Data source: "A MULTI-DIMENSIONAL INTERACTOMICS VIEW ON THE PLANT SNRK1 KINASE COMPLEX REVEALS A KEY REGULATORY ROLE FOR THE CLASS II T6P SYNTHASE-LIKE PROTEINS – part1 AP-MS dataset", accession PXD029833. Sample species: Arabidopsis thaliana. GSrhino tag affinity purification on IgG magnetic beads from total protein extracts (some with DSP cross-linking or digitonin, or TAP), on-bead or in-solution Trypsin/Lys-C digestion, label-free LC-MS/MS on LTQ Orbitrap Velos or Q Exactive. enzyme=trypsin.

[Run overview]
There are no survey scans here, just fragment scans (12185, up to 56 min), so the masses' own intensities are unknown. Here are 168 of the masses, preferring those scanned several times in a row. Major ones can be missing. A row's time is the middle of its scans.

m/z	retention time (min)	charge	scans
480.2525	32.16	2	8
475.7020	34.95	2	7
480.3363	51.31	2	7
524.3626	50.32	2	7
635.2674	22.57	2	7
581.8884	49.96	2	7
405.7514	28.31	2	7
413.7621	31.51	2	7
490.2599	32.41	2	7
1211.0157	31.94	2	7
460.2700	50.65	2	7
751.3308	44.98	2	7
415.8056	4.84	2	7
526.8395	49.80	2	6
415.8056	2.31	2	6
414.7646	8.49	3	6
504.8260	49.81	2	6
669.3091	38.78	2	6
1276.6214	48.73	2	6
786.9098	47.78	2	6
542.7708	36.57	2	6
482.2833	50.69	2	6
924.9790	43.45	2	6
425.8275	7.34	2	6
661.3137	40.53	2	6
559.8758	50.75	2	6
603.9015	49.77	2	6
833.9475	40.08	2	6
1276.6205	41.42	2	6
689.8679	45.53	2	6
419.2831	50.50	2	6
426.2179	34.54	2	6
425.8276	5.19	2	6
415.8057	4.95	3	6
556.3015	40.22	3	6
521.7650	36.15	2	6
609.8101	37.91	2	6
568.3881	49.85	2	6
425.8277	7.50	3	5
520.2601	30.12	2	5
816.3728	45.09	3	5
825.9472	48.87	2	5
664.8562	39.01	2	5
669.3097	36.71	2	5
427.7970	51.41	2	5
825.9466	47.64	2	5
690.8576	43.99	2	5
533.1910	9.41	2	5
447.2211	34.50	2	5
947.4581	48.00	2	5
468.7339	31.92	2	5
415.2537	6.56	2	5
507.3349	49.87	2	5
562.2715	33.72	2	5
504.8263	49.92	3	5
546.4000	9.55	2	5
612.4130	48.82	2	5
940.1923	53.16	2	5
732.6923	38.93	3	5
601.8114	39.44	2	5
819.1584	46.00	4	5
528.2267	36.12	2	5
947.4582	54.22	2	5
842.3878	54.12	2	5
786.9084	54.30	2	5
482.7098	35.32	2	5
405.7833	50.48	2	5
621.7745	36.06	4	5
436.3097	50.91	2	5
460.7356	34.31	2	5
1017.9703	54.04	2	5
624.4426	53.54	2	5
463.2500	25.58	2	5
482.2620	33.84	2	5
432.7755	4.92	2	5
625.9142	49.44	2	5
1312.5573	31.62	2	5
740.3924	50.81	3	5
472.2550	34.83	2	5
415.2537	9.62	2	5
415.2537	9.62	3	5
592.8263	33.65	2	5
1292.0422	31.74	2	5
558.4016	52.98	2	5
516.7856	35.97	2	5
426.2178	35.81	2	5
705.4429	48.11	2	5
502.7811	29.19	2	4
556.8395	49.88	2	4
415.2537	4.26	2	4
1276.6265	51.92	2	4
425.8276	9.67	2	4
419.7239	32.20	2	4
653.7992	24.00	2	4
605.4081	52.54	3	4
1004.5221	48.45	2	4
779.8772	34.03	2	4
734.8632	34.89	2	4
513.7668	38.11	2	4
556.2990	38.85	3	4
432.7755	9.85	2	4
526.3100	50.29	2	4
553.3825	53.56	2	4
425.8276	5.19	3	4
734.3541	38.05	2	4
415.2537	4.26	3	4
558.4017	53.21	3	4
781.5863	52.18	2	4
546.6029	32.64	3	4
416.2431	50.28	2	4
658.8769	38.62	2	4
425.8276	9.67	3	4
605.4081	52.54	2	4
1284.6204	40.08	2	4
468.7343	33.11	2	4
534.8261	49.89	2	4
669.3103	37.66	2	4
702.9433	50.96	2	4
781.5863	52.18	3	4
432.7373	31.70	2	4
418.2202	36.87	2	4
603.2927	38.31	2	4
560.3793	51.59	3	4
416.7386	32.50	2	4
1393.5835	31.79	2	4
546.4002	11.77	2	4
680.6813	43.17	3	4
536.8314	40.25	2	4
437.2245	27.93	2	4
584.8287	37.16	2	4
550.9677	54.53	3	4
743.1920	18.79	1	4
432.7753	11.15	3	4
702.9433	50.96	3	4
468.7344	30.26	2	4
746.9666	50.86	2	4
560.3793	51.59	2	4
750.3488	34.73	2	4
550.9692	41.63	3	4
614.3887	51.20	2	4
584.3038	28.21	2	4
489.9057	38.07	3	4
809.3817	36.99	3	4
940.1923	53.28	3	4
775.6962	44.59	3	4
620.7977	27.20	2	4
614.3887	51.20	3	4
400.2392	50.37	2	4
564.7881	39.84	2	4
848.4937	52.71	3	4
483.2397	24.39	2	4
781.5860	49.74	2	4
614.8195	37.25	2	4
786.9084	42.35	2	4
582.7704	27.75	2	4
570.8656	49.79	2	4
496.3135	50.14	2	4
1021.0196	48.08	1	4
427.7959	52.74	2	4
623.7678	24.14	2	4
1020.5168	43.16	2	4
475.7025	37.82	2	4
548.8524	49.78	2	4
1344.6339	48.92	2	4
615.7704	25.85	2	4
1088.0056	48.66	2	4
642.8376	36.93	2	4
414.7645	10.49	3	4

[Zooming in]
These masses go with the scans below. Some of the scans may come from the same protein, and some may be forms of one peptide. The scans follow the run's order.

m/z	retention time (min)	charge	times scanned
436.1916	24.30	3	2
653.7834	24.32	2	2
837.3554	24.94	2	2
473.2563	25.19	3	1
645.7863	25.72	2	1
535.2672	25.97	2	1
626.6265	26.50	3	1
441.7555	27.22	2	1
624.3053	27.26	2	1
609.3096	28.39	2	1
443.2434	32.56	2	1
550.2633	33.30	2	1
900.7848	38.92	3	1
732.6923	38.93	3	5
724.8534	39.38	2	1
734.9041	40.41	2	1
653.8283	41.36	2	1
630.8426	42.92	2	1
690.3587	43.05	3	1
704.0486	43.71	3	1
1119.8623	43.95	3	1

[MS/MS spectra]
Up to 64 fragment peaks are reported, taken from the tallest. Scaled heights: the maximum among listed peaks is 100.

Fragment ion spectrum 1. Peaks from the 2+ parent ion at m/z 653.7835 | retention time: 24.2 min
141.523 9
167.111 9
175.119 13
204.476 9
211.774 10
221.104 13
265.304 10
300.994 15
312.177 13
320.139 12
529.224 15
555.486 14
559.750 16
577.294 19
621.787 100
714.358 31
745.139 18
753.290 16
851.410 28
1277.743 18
Best match: (+42.01)-M(+15.99)EHHHQHHR
Assignment confidence: almost certain
Fragment matches: 175.119: y1; 312.177: y2; 577.294: y4; 621.787: parent-CH4SO++; 714.358: y5; 851.410: y6

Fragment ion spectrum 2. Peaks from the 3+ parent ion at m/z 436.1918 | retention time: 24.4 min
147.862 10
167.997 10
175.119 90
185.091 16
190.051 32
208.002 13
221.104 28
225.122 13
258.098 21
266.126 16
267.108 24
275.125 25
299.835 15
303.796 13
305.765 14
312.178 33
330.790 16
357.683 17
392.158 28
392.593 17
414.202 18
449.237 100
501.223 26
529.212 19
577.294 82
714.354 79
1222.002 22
Same neutral mass as scan 1, in a different charge state and at about the same time. Recurring here: that scan's y1, y2, y4 and y5.
Best match: (+42.01)-M(+15.99)EHHHQHHR
Assignment confidence: almost certain
Fragment matches: 175.119: y1; 190.051: b1; 225.122: y3++; 266.126: internal HQ; 267.108: internal EH; 275.125: internal HH; 312.178: y2; 357.683: y5++; 392.158: b3-CH4SO; 449.237: y3; 529.212: b4-CH4SO; 577.294: y4; 714.354: y5

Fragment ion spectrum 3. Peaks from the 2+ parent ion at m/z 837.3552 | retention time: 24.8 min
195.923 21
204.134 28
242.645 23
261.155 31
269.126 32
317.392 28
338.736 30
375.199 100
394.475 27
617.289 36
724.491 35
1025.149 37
Best match: GGPGGGGGNM(+15.99)GNQNQGGGGK
Assignment confidence: highly likely
Fragment matches: 204.134: y2; 261.155: y3; 269.126: b4; 375.199: y5

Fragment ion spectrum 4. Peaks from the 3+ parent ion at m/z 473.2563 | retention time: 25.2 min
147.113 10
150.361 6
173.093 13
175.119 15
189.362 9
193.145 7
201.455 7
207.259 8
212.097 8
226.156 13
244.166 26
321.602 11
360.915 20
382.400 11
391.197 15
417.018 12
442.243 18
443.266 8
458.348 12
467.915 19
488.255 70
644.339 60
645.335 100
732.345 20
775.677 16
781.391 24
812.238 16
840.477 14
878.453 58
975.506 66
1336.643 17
Best match: KGEKPPHGTQNPK
Assignment confidence: almost certain
Fragment matches: 147.113: y1; 226.156: y2-H2O; 244.166: y2; 391.197: y7++; 443.266: b4; 488.255: y9++; 644.339: y6; 645.335: y12++; 781.391: y7; 878.453: y8; 975.506: y9

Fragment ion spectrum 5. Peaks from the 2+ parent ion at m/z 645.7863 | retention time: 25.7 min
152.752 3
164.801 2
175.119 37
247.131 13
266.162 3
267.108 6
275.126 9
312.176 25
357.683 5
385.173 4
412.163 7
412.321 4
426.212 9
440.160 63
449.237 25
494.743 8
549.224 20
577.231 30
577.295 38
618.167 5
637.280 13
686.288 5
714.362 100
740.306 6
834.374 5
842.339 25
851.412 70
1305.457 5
Relative to scan 1, the neutral mass is about 15.99 Da lighter. Shared peaks include that scan's y1, y2, y4, y5 and y6.
Best match: (+42.01)-MEHHHQHHR
Assignment confidence: almost certain
Fragment matches: 175.119: y1; 247.131: internal HH-CO; 267.108: internal EH; 275.126: internal HH; 312.176: y2; 357.683: y5++; 412.163: a3; 426.212: y6++; 440.160: b3; 449.237: y3; 494.743: y7++; 577.295: y4; 637.280: parent-NH3++; 714.362: y5; 842.339: b6; 851.412: y6

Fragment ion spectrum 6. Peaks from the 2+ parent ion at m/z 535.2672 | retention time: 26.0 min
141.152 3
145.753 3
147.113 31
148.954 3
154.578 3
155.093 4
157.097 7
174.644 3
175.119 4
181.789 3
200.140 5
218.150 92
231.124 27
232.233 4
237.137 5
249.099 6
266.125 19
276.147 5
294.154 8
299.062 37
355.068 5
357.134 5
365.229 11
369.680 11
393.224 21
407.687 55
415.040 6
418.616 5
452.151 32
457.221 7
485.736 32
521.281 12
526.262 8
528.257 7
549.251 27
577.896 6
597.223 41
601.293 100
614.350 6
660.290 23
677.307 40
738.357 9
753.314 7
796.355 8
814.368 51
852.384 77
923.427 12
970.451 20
Best match: VGVHQSEDAK
Assignment confidence: almost certain
Fragment matches: 147.113: y1; 157.097: b2; 200.140: y2-H2O; 218.150: y2; 266.125: y5-H2O++; 294.154: internal GVH; 365.229: a4; 393.224: b4; 407.687: y7++; 457.221: y8++; 485.736: y9++; 521.281: b5; 526.262: parent-H2O++; 549.251: y5; 660.290: y6-NH3; 677.307: y6; 796.355: y7-H2O; 814.368: y7; 852.384: b8; 923.427: b9; 970.451: y9

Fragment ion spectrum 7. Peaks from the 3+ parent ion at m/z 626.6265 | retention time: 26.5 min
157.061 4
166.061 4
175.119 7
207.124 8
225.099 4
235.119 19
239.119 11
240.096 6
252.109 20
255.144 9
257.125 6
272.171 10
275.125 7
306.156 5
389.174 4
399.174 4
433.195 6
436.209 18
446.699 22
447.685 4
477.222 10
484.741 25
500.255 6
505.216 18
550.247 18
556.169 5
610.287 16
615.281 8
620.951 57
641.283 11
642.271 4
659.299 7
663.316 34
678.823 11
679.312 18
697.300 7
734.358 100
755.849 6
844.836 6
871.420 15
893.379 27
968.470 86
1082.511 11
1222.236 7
Best match: QQQHHHNPHAYNNPR
Assignment confidence: almost certain
Fragment matches: 175.119: y1; 207.124: internal PH-CO; 235.119: internal PH; 240.096: b2-NH3; 252.109: internal HN; 255.144: y2-NH3; 257.125: b2; 272.171: y2; 275.125: internal HH; 306.156: internal PHA; 436.209: y7++; 446.699: b7-H2O++; 484.741: y8++; 500.255: y4; 505.216: b4-NH3; 610.287: y10++; 620.951: parent-NH3+++; 641.283: b5-H2O; 642.271: b5-NH3; 659.299: b5; 663.316: y5; 678.823: y11++; 697.300: internal PHAYNN; 734.358: y6; 871.420: y7; 893.379: b7-NH3; 968.470: y8; 1082.511: y9

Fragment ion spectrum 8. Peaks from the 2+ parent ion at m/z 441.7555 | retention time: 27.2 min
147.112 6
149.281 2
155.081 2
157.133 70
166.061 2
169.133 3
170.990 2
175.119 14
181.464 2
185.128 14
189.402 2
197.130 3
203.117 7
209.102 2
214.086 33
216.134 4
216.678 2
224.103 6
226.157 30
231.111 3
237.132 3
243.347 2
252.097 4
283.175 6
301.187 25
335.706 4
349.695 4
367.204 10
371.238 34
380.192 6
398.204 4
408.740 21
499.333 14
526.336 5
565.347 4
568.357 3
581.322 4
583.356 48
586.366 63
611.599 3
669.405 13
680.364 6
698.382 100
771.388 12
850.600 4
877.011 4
Best match: AIDGPKPGK
Assignment confidence: almost certain
Fragment matches: 147.112: y1; 155.081: internal GP; 157.133: a2; 185.128: b2; 283.175: y3-H2O; 301.187: y3; 349.695: y7++; 398.204: internal DGPK; 526.336: y5; 583.356: y6; 698.382: y7

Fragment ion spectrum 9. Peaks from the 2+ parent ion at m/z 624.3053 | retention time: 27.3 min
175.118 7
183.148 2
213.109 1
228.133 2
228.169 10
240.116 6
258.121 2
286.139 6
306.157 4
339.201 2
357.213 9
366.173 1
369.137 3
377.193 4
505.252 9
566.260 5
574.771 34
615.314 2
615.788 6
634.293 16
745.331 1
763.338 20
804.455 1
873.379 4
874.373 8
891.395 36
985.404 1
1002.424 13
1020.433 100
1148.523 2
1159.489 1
Best match: VKEQEEQAMR
Assignment confidence: almost certain
Fragment matches: 175.118: y1; 228.169: b2; 306.157: y2; 339.201: b3-H2O; 357.213: b3; 377.193: y3; 505.252: y4; 566.260: y9-NH3++; 574.771: y9++; 615.788: parent-NH3++; 634.293: y5; 745.331: y6-H2O; 763.338: y6; 873.379: y7-H2O; 874.373: y7-NH3; 891.395: y7; 1002.424: y8-H2O; 1020.433: y8; 1148.523: y9

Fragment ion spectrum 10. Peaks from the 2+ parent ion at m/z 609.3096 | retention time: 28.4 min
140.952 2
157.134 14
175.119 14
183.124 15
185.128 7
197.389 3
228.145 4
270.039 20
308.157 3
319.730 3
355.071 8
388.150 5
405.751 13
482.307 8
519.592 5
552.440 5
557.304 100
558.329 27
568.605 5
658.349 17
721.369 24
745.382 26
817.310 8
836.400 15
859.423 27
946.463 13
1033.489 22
Best match: LASSNSTPPTSR
Assignment confidence: almost certain
Fragment matches: 157.134: a2; 175.119: y1; 185.128: b2; 557.304: y5; 658.349: y6; 745.382: y7; 859.423: y8; 946.463: y9; 1033.489: y10

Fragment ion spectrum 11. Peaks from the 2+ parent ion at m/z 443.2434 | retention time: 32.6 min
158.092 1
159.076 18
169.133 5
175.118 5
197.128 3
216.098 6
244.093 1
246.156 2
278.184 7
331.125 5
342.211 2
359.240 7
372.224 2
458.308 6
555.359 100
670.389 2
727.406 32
Best match: SAGDPVLAR
Assignment confidence: almost certain
Fragment matches: 158.092: y1-NH3; 159.076: b2; 169.133: internal PV-CO; 175.118: y1; 197.128: internal PV; 216.098: b3; 244.093: internal AGD; 246.156: y2; 278.184: y5++; 331.125: b4; 342.211: y3-NH3; 359.240: y3; 458.308: y4; 555.359: y5; 670.389: y6; 727.406: y7

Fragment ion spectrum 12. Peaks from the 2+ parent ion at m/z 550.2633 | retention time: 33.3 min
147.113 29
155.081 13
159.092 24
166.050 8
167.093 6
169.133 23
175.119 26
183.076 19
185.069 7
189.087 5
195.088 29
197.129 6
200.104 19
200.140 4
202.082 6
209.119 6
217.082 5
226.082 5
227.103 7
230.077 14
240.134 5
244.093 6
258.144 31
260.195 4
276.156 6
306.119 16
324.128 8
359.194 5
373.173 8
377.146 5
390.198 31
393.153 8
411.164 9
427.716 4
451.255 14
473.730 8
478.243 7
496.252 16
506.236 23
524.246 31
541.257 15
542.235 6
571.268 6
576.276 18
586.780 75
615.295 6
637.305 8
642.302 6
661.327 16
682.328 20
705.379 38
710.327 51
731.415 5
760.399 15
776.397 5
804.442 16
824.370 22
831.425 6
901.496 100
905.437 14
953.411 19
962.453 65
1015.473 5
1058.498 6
Best match: HGESLWNEK
Assignment confidence: almost certain
Fragment matches: 147.113: y1; 159.092: imm. W; 167.093: a2; 189.087: internal ES-CO; 195.088: b2; 217.082: internal ES; 226.082: internal NE-H2O; 244.093: internal NE; 258.144: y2-H2O; 276.156: y2; 306.119: b3-H2O; 324.128: b3; 373.173: y3-NH3; 390.198: y3; 393.153: b4-H2O; 411.164: b4; 496.252: a5; 506.236: b5-H2O; 524.246: b5; 541.257: parent-H2O++; 576.276: y4; 682.328: a6; 710.327: b6; 776.397: y6; 824.370: b7; 905.437: y7; 953.411: b8; 962.453: y8

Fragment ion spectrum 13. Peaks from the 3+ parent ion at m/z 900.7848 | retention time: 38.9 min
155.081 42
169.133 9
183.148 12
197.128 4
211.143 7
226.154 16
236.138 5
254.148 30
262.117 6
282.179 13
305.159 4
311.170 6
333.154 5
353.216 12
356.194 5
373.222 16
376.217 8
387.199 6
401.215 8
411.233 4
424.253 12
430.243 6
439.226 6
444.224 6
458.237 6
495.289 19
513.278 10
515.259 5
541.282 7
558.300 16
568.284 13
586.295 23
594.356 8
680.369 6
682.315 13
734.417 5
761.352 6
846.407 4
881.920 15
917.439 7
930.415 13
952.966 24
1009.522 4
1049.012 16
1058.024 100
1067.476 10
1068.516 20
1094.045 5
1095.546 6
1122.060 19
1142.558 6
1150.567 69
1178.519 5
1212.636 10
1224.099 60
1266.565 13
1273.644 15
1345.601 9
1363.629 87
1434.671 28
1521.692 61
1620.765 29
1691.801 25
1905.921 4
Best match: GPVFGGAPIAAAAVSAPAQHSNSEHTQK
Assignment confidence: almost certain
Fragment matches: 155.081: b2; 169.133: internal PV-CO; 183.148: internal PI-CO; 197.128: internal PV; 211.143: internal PI; 226.154: a3; 236.138: b3-H2O; 254.148: b3; 262.117: internal FGG; 282.179: internal API; 333.154: internal FGGA; 353.216: internal APIA; 373.222: a4; 376.217: y3; 401.215: b4; 424.253: internal PIAAA; 430.243: a5; 458.237: b5; 495.289: internal PIAAAA; 513.278: y4; 515.259: b6; 558.300: a7; 568.284: b7-H2O; 586.295: b7; 682.315: y12++; 761.352: y14++; 846.407: y16++; 881.920: y17++; 917.439: y18++; 930.415: y8; 952.966: y19++; 1049.012: y21-H2O++; 1058.024: y21++; 1067.476: y9; 1122.060: y23++; 1150.567: y24++; 1178.519: y10-NH3; 1224.099: y25++; 1266.565: y11; 1273.644: y26++; 1345.601: y12-H2O; 1363.629: y12; 1434.671: y13; 1521.692: y14; 1620.765: y15; 1691.801: y16

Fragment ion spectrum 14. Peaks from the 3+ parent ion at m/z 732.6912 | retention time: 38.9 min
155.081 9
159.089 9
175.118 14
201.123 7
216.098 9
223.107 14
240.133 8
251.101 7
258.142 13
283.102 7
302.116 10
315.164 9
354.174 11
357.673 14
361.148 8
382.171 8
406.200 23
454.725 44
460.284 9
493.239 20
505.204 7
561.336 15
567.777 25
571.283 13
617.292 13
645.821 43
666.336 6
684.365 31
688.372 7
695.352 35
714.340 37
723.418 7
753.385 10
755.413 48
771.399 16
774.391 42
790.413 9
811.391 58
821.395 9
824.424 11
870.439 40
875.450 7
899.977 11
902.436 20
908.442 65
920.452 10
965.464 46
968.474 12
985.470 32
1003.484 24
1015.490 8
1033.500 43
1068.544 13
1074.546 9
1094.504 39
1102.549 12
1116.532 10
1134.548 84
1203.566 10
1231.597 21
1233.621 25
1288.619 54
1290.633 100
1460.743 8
Best match: RGEEVISMTVEGPPPPEESR
Assignment confidence: almost certain
Fragment matches: 155.081: internal GP; 175.118: y1; 201.123: internal IS; 357.673: y6++; 406.200: y7++; 454.725: y8++; 493.239: b9-H2O++; 571.283: b5; 617.292: y5; 684.365: b6; 714.340: y6; 753.385: b7-H2O; 771.399: b7; 811.391: y7; 902.436: b8; 908.442: y8; 965.464: y9; 985.470: b9-H2O; 1003.484: b9; 1094.504: y10; 1102.549: b10; 1231.597: b11; 1288.619: b12

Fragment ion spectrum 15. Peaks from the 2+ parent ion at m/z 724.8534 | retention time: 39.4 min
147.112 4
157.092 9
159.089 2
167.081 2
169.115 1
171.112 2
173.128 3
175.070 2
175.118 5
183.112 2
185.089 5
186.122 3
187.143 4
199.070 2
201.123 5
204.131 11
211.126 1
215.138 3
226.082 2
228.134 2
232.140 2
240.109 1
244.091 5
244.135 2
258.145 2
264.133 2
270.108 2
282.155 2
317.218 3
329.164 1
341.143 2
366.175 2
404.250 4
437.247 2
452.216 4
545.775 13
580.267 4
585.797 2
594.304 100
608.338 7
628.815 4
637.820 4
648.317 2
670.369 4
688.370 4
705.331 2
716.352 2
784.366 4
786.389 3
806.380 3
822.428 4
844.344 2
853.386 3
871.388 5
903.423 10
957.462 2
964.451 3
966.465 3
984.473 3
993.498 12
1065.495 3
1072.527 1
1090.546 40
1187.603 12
Best match: SSSPPGNVDGFSIGK
Assignment confidence: almost certain
Fragment matches: 147.112: y1; 171.112: internal IG; 173.128: internal SI-CO; 175.070: b2; 183.112: internal SI-H2O; 186.122: y2-H2O; 201.123: internal SI; 204.131: y2; 244.091: b3-H2O; 258.145: internal SIG; 317.218: y3; 341.143: b4-H2O; 366.175: internal PPGN; 404.250: y4; 545.775: y11++; 580.267: internal PPGNVD; 585.797: y12-NH3++; 594.304: y12++; 608.338: y6; 628.815: y13-H2O++; 637.820: y13++; 822.428: y8; 993.498: y10; 1072.527: y11-H2O; 1090.546: y11; 1187.603: y12

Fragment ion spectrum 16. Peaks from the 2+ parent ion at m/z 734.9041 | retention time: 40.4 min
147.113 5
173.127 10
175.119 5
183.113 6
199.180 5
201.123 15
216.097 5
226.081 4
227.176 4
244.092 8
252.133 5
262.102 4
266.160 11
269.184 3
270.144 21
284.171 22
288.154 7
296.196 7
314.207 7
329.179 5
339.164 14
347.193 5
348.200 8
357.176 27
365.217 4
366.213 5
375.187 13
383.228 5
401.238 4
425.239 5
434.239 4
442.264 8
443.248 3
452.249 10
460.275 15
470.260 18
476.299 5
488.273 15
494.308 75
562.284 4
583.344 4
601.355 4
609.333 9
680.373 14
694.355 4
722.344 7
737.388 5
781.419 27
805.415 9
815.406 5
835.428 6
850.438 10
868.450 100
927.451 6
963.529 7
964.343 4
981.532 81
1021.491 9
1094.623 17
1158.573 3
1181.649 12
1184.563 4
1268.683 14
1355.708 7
Best match: LSSSLLSTADPLHK
Assignment confidence: almost certain
Fragment matches: 147.113: y1; 173.127: a2; 183.113: b2-H2O; 199.180: internal LL-CO; 201.123: b2; 227.176: internal LL; 244.092: internal SSS-H2O; 262.102: internal SSS; 266.160: y2-H2O; 270.144: b3-H2O; 284.171: y2; 288.154: b3; 296.196: internal SLL-H2O; 314.207: internal SLL; 347.193: a4; 348.200: internal PLH; 357.176: b4-H2O; 375.187: b4; 401.238: internal SSLL; 460.275: a5; 470.260: b5-H2O; 476.299: y4-H2O; 488.273: b5; 494.308: y4; 583.344: b6-H2O; 601.355: b6; 609.333: y5; 680.373: y6; 781.419: y7; 850.438: y8-H2O; 868.450: y8; 963.529: y9-H2O; 981.532: y9; 1094.623: y10; 1181.649: y11; 1268.683: y12; 1355.708: y13

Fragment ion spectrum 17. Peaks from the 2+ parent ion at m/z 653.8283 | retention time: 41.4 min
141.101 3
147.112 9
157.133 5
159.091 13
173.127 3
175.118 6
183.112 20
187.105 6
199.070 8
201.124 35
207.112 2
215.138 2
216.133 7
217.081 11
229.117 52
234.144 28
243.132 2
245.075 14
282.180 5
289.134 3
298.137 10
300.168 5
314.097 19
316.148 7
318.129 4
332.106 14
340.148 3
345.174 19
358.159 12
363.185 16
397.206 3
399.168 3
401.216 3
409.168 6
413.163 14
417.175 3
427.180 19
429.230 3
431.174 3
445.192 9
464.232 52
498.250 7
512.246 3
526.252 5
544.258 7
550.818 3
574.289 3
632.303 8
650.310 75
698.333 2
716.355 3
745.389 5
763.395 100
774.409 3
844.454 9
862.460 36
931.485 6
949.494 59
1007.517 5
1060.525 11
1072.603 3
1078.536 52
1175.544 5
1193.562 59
Best match: LDESVLWTESK
Assignment confidence: almost certain
Fragment matches: 147.112: y1; 159.091: imm. W; 187.105: internal SV; 199.070: internal ES-H2O; 201.124: a2; 216.133: y2-H2O; 217.081: internal ES; 229.117: b2; 234.144: y2; 245.075: internal DE; 298.137: internal ESV-H2O; 300.168: internal LW; 314.097: internal DES-H2O; 316.148: internal ESV; 318.129: internal TES; 332.106: internal DES; 340.148: b3-H2O; 345.174: y3-H2O; 358.159: b3; 363.185: y3; 401.216: internal LWT; 417.175: internal WTE; 427.180: b4-H2O; 429.230: internal ESVL; 431.174: internal DESV; 445.192: b4; 464.232: y4; 526.252: b5-H2O; 544.258: b5; 632.303: y5-H2O; 650.310: y5; 745.389: y6-H2O; 763.395: y6; 844.454: y7-H2O; 862.460: y7; 931.485: y8-H2O; 949.494: y8; 1060.525: y9-H2O; 1078.536: y9; 1175.544: y10-H2O; 1193.562: y10

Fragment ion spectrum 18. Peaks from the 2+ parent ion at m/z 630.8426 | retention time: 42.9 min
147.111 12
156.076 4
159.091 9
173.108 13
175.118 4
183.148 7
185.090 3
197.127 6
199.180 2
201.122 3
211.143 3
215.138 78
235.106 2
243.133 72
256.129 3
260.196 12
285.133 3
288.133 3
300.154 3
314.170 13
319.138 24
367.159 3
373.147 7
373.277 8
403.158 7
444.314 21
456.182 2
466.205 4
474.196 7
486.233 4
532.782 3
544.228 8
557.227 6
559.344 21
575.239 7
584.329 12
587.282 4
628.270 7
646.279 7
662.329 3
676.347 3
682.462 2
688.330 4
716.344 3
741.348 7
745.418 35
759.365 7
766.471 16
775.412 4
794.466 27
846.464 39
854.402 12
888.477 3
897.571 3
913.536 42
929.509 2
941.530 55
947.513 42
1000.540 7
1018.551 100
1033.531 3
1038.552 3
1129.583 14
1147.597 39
Best match: IEATTWDALIK
Assignment confidence: almost certain
Fragment matches: 147.111: y1; 159.091: imm. W; 215.138: a2; 243.133: b2; 260.196: y2; 288.133: internal TW; 300.154: internal DAL; 314.170: b3; 373.147: internal WDA; 373.277: y3; 403.158: internal TWD; 444.314: y4; 474.196: internal TWDA; 486.233: internal WDAL; 559.344: y5; 745.418: y6; 846.464: y7; 929.509: y8-H2O; 947.513: y8; 1000.540: y9-H2O; 1018.551: y9; 1129.583: y10-H2O; 1147.597: y10

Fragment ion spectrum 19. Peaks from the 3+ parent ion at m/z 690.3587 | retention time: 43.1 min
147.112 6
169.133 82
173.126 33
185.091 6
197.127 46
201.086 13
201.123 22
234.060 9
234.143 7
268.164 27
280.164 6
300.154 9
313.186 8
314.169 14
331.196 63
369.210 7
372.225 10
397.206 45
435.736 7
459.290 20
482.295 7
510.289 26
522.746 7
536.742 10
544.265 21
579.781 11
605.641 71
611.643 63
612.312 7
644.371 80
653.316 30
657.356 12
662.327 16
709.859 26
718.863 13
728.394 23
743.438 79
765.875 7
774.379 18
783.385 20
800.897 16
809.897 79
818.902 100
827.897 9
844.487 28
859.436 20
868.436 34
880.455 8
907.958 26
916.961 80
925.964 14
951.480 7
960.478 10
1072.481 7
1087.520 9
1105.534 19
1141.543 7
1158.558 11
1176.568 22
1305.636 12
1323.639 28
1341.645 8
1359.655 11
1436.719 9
Best match: unidentified

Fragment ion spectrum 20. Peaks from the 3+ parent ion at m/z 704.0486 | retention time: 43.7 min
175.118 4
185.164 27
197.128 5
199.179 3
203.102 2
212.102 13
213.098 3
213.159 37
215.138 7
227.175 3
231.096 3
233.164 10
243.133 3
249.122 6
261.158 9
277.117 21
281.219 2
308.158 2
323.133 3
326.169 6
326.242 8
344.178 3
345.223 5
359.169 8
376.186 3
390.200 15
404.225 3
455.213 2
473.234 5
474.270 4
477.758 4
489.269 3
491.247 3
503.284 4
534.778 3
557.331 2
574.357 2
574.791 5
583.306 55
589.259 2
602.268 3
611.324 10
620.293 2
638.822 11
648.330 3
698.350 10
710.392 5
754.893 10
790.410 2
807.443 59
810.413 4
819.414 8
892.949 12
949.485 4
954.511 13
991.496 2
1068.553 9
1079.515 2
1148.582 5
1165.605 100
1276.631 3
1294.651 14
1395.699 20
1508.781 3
Best match: VLIFEITEPNFPVHEAVR
Assignment confidence: almost certain
Fragment matches: 175.118: y1; 185.164: a2; 197.128: internal PV; 199.179: internal LI-CO; 203.102: internal TE-CO; 212.102: internal PN; 213.159: b2; 215.138: internal IT; 227.175: internal LI; 231.096: internal TE; 233.164: internal IF-CO; 243.133: internal EI; 249.122: internal FE-CO; 261.158: internal IF; 277.117: internal FE; 326.169: internal EIT-H2O; 326.242: b3; 344.178: internal EIT; 345.223: y3; 359.169: internal PNF; 390.200: internal IFE; 404.225: y7++; 474.270: y4; 477.758: y8++; 491.247: internal FEIT; 503.284: internal LIFE; 534.778: y9++; 574.791: y10-NH3++; 583.306: y10++; 611.324: y5; 638.822: y11-H2O++; 698.350: y12++; 710.392: y6; 754.893: y13++; 790.410: y7-NH3; 807.443: y7; 819.414: y14++; 892.949: y15++; 949.485: y16++; 954.511: y8; 1068.553: y9; 1148.582: y10-NH3; 1165.605: y10; 1276.631: y11-H2O; 1294.651: y11; 1395.699: y12; 1508.781: y13

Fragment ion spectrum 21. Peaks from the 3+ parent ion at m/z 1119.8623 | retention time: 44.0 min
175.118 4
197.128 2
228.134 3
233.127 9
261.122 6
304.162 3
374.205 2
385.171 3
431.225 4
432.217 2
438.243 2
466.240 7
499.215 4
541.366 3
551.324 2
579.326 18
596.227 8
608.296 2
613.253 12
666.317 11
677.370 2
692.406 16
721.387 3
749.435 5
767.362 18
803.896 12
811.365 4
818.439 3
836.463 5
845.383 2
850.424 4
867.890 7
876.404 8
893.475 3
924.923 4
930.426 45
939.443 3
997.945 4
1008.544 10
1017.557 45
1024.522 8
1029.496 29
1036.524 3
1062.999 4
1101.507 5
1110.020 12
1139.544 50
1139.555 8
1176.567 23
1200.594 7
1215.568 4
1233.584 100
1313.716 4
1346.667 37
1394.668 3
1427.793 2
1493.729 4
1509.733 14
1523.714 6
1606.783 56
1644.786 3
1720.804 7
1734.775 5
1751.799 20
Best match: TVQHLIGSGMDPGTENNPYLGFVYTSFQER
Assignment confidence: almost certain
Fragment matches: 175.118: y1; 228.134: internal VQ; 233.127: internal PY-CO; 261.122: internal PY; 304.162: y2; 374.205: internal PYL; 385.171: internal PGTE; 431.225: internal PYLG; 432.217: y3; 438.243: b9-H2O++; 466.240: b4; 499.215: internal YTSF; 551.324: a5; 579.326: b5; 608.296: y10-H2O++; 613.253: internal PGTENN; 666.317: y5; 692.406: b6; 749.435: b7; 767.362: y6; 803.896: y13++; 818.439: b8-H2O; 836.463: b8; 867.890: b17-NH3++; 876.404: b17++; 893.475: b9; 924.923: b18++; 930.426: y7; 997.945: b19-NH3++; 1024.522: b10; 1029.496: y8; 1062.999: b20++; 1101.507: y19-NH3++; 1110.020: y19++; 1139.555: b11; 1176.567: y9; 1215.568: y10-H2O; 1233.584: y10; 1346.667: y11; 1394.668: b14; 1509.733: y12; 1523.714: b15; 1606.783: y13; 1734.775: b17-NH3; 1751.799: b17

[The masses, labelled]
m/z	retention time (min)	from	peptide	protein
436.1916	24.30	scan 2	(+42.01)-M(+15.99)EHHHQHHR	EULS3
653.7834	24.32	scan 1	(+42.01)-M(+15.99)EHHHQHHR	EULS3
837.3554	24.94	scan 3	GGPGGGGGNM(+15.99)GNQNQGGGGK	HIPP33
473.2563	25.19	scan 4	KGEKPPHGTQNPK	Cullin-1 (A0A7G2EVP4)
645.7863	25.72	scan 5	(+42.01)-MEHHHQHHR	EULS3
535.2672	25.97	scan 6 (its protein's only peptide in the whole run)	VGVHQSEDAK	F16G16.2 (rests on one peptide)
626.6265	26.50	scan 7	QQQHHHNPHAYNNPR	UBA2A
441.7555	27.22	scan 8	AIDGPKPGK	UBA2A
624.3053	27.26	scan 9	VKEQEEQAMR	hypothetical protein (A0A384L4L6)
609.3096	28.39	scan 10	LASSNSTPPTSR	MCM4
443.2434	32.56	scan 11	SAGDPVLAR	S-ACP-DES6
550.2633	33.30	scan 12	HGESLWNEK	gpmA2 (or a close relative)
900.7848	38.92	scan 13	GPVFGGAPIAAAAVSAPAQHSNSEHTQK	UBA2A
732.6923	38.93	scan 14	RGEEVISMTVEGPPPPEESR	Small nuclear ribonucleoprotein-associated protein (A0A384KCA8)
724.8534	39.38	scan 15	SSSPPGNVDGFSIGK	DRT111
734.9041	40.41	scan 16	LSSSLLSTADPLHK	Cyclin-like protein (A0A1P8AML1)
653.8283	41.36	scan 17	LDESVLWTESK	EULS3
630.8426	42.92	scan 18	IEATTWDALIK	At1g80270
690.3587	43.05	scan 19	unknown	-
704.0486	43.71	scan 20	VLIFEITEPNFPVHEAVR	DRT111
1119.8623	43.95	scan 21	TVQHLIGSGMDPGTENNPYLGFVYTSFQER	S-ACP-DES6

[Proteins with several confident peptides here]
- Scans 1, 2, 5 and 17: 2 peptides of Ricin B-like lectin EULS3 (EULS3, Q945P1). These scans cover residues 1-9 and 252-262 of its 317 residues.
- Scans 7, 8 and 13: 3 peptides of UBP1-associated protein 2A (UBA2A, Q9LES2). These scans cover residues 218-245 and 320-343 of its 478 residues.
- Scans 11 and 21: 2 peptides of Stearoyl-[acyl-carrier-protein] 9-desaturase 6, chloroplastic (S-ACP-DES6, Q84VY3). These scans cover residues 193-222 and 237-245 of its 391 residues.
- Scans 15 and 20: 2 peptides of DNA-damage-repair/toleration protein 111 (DRT111, P42698). These scans cover residues 187-201 and 317-334 of its 387 residues.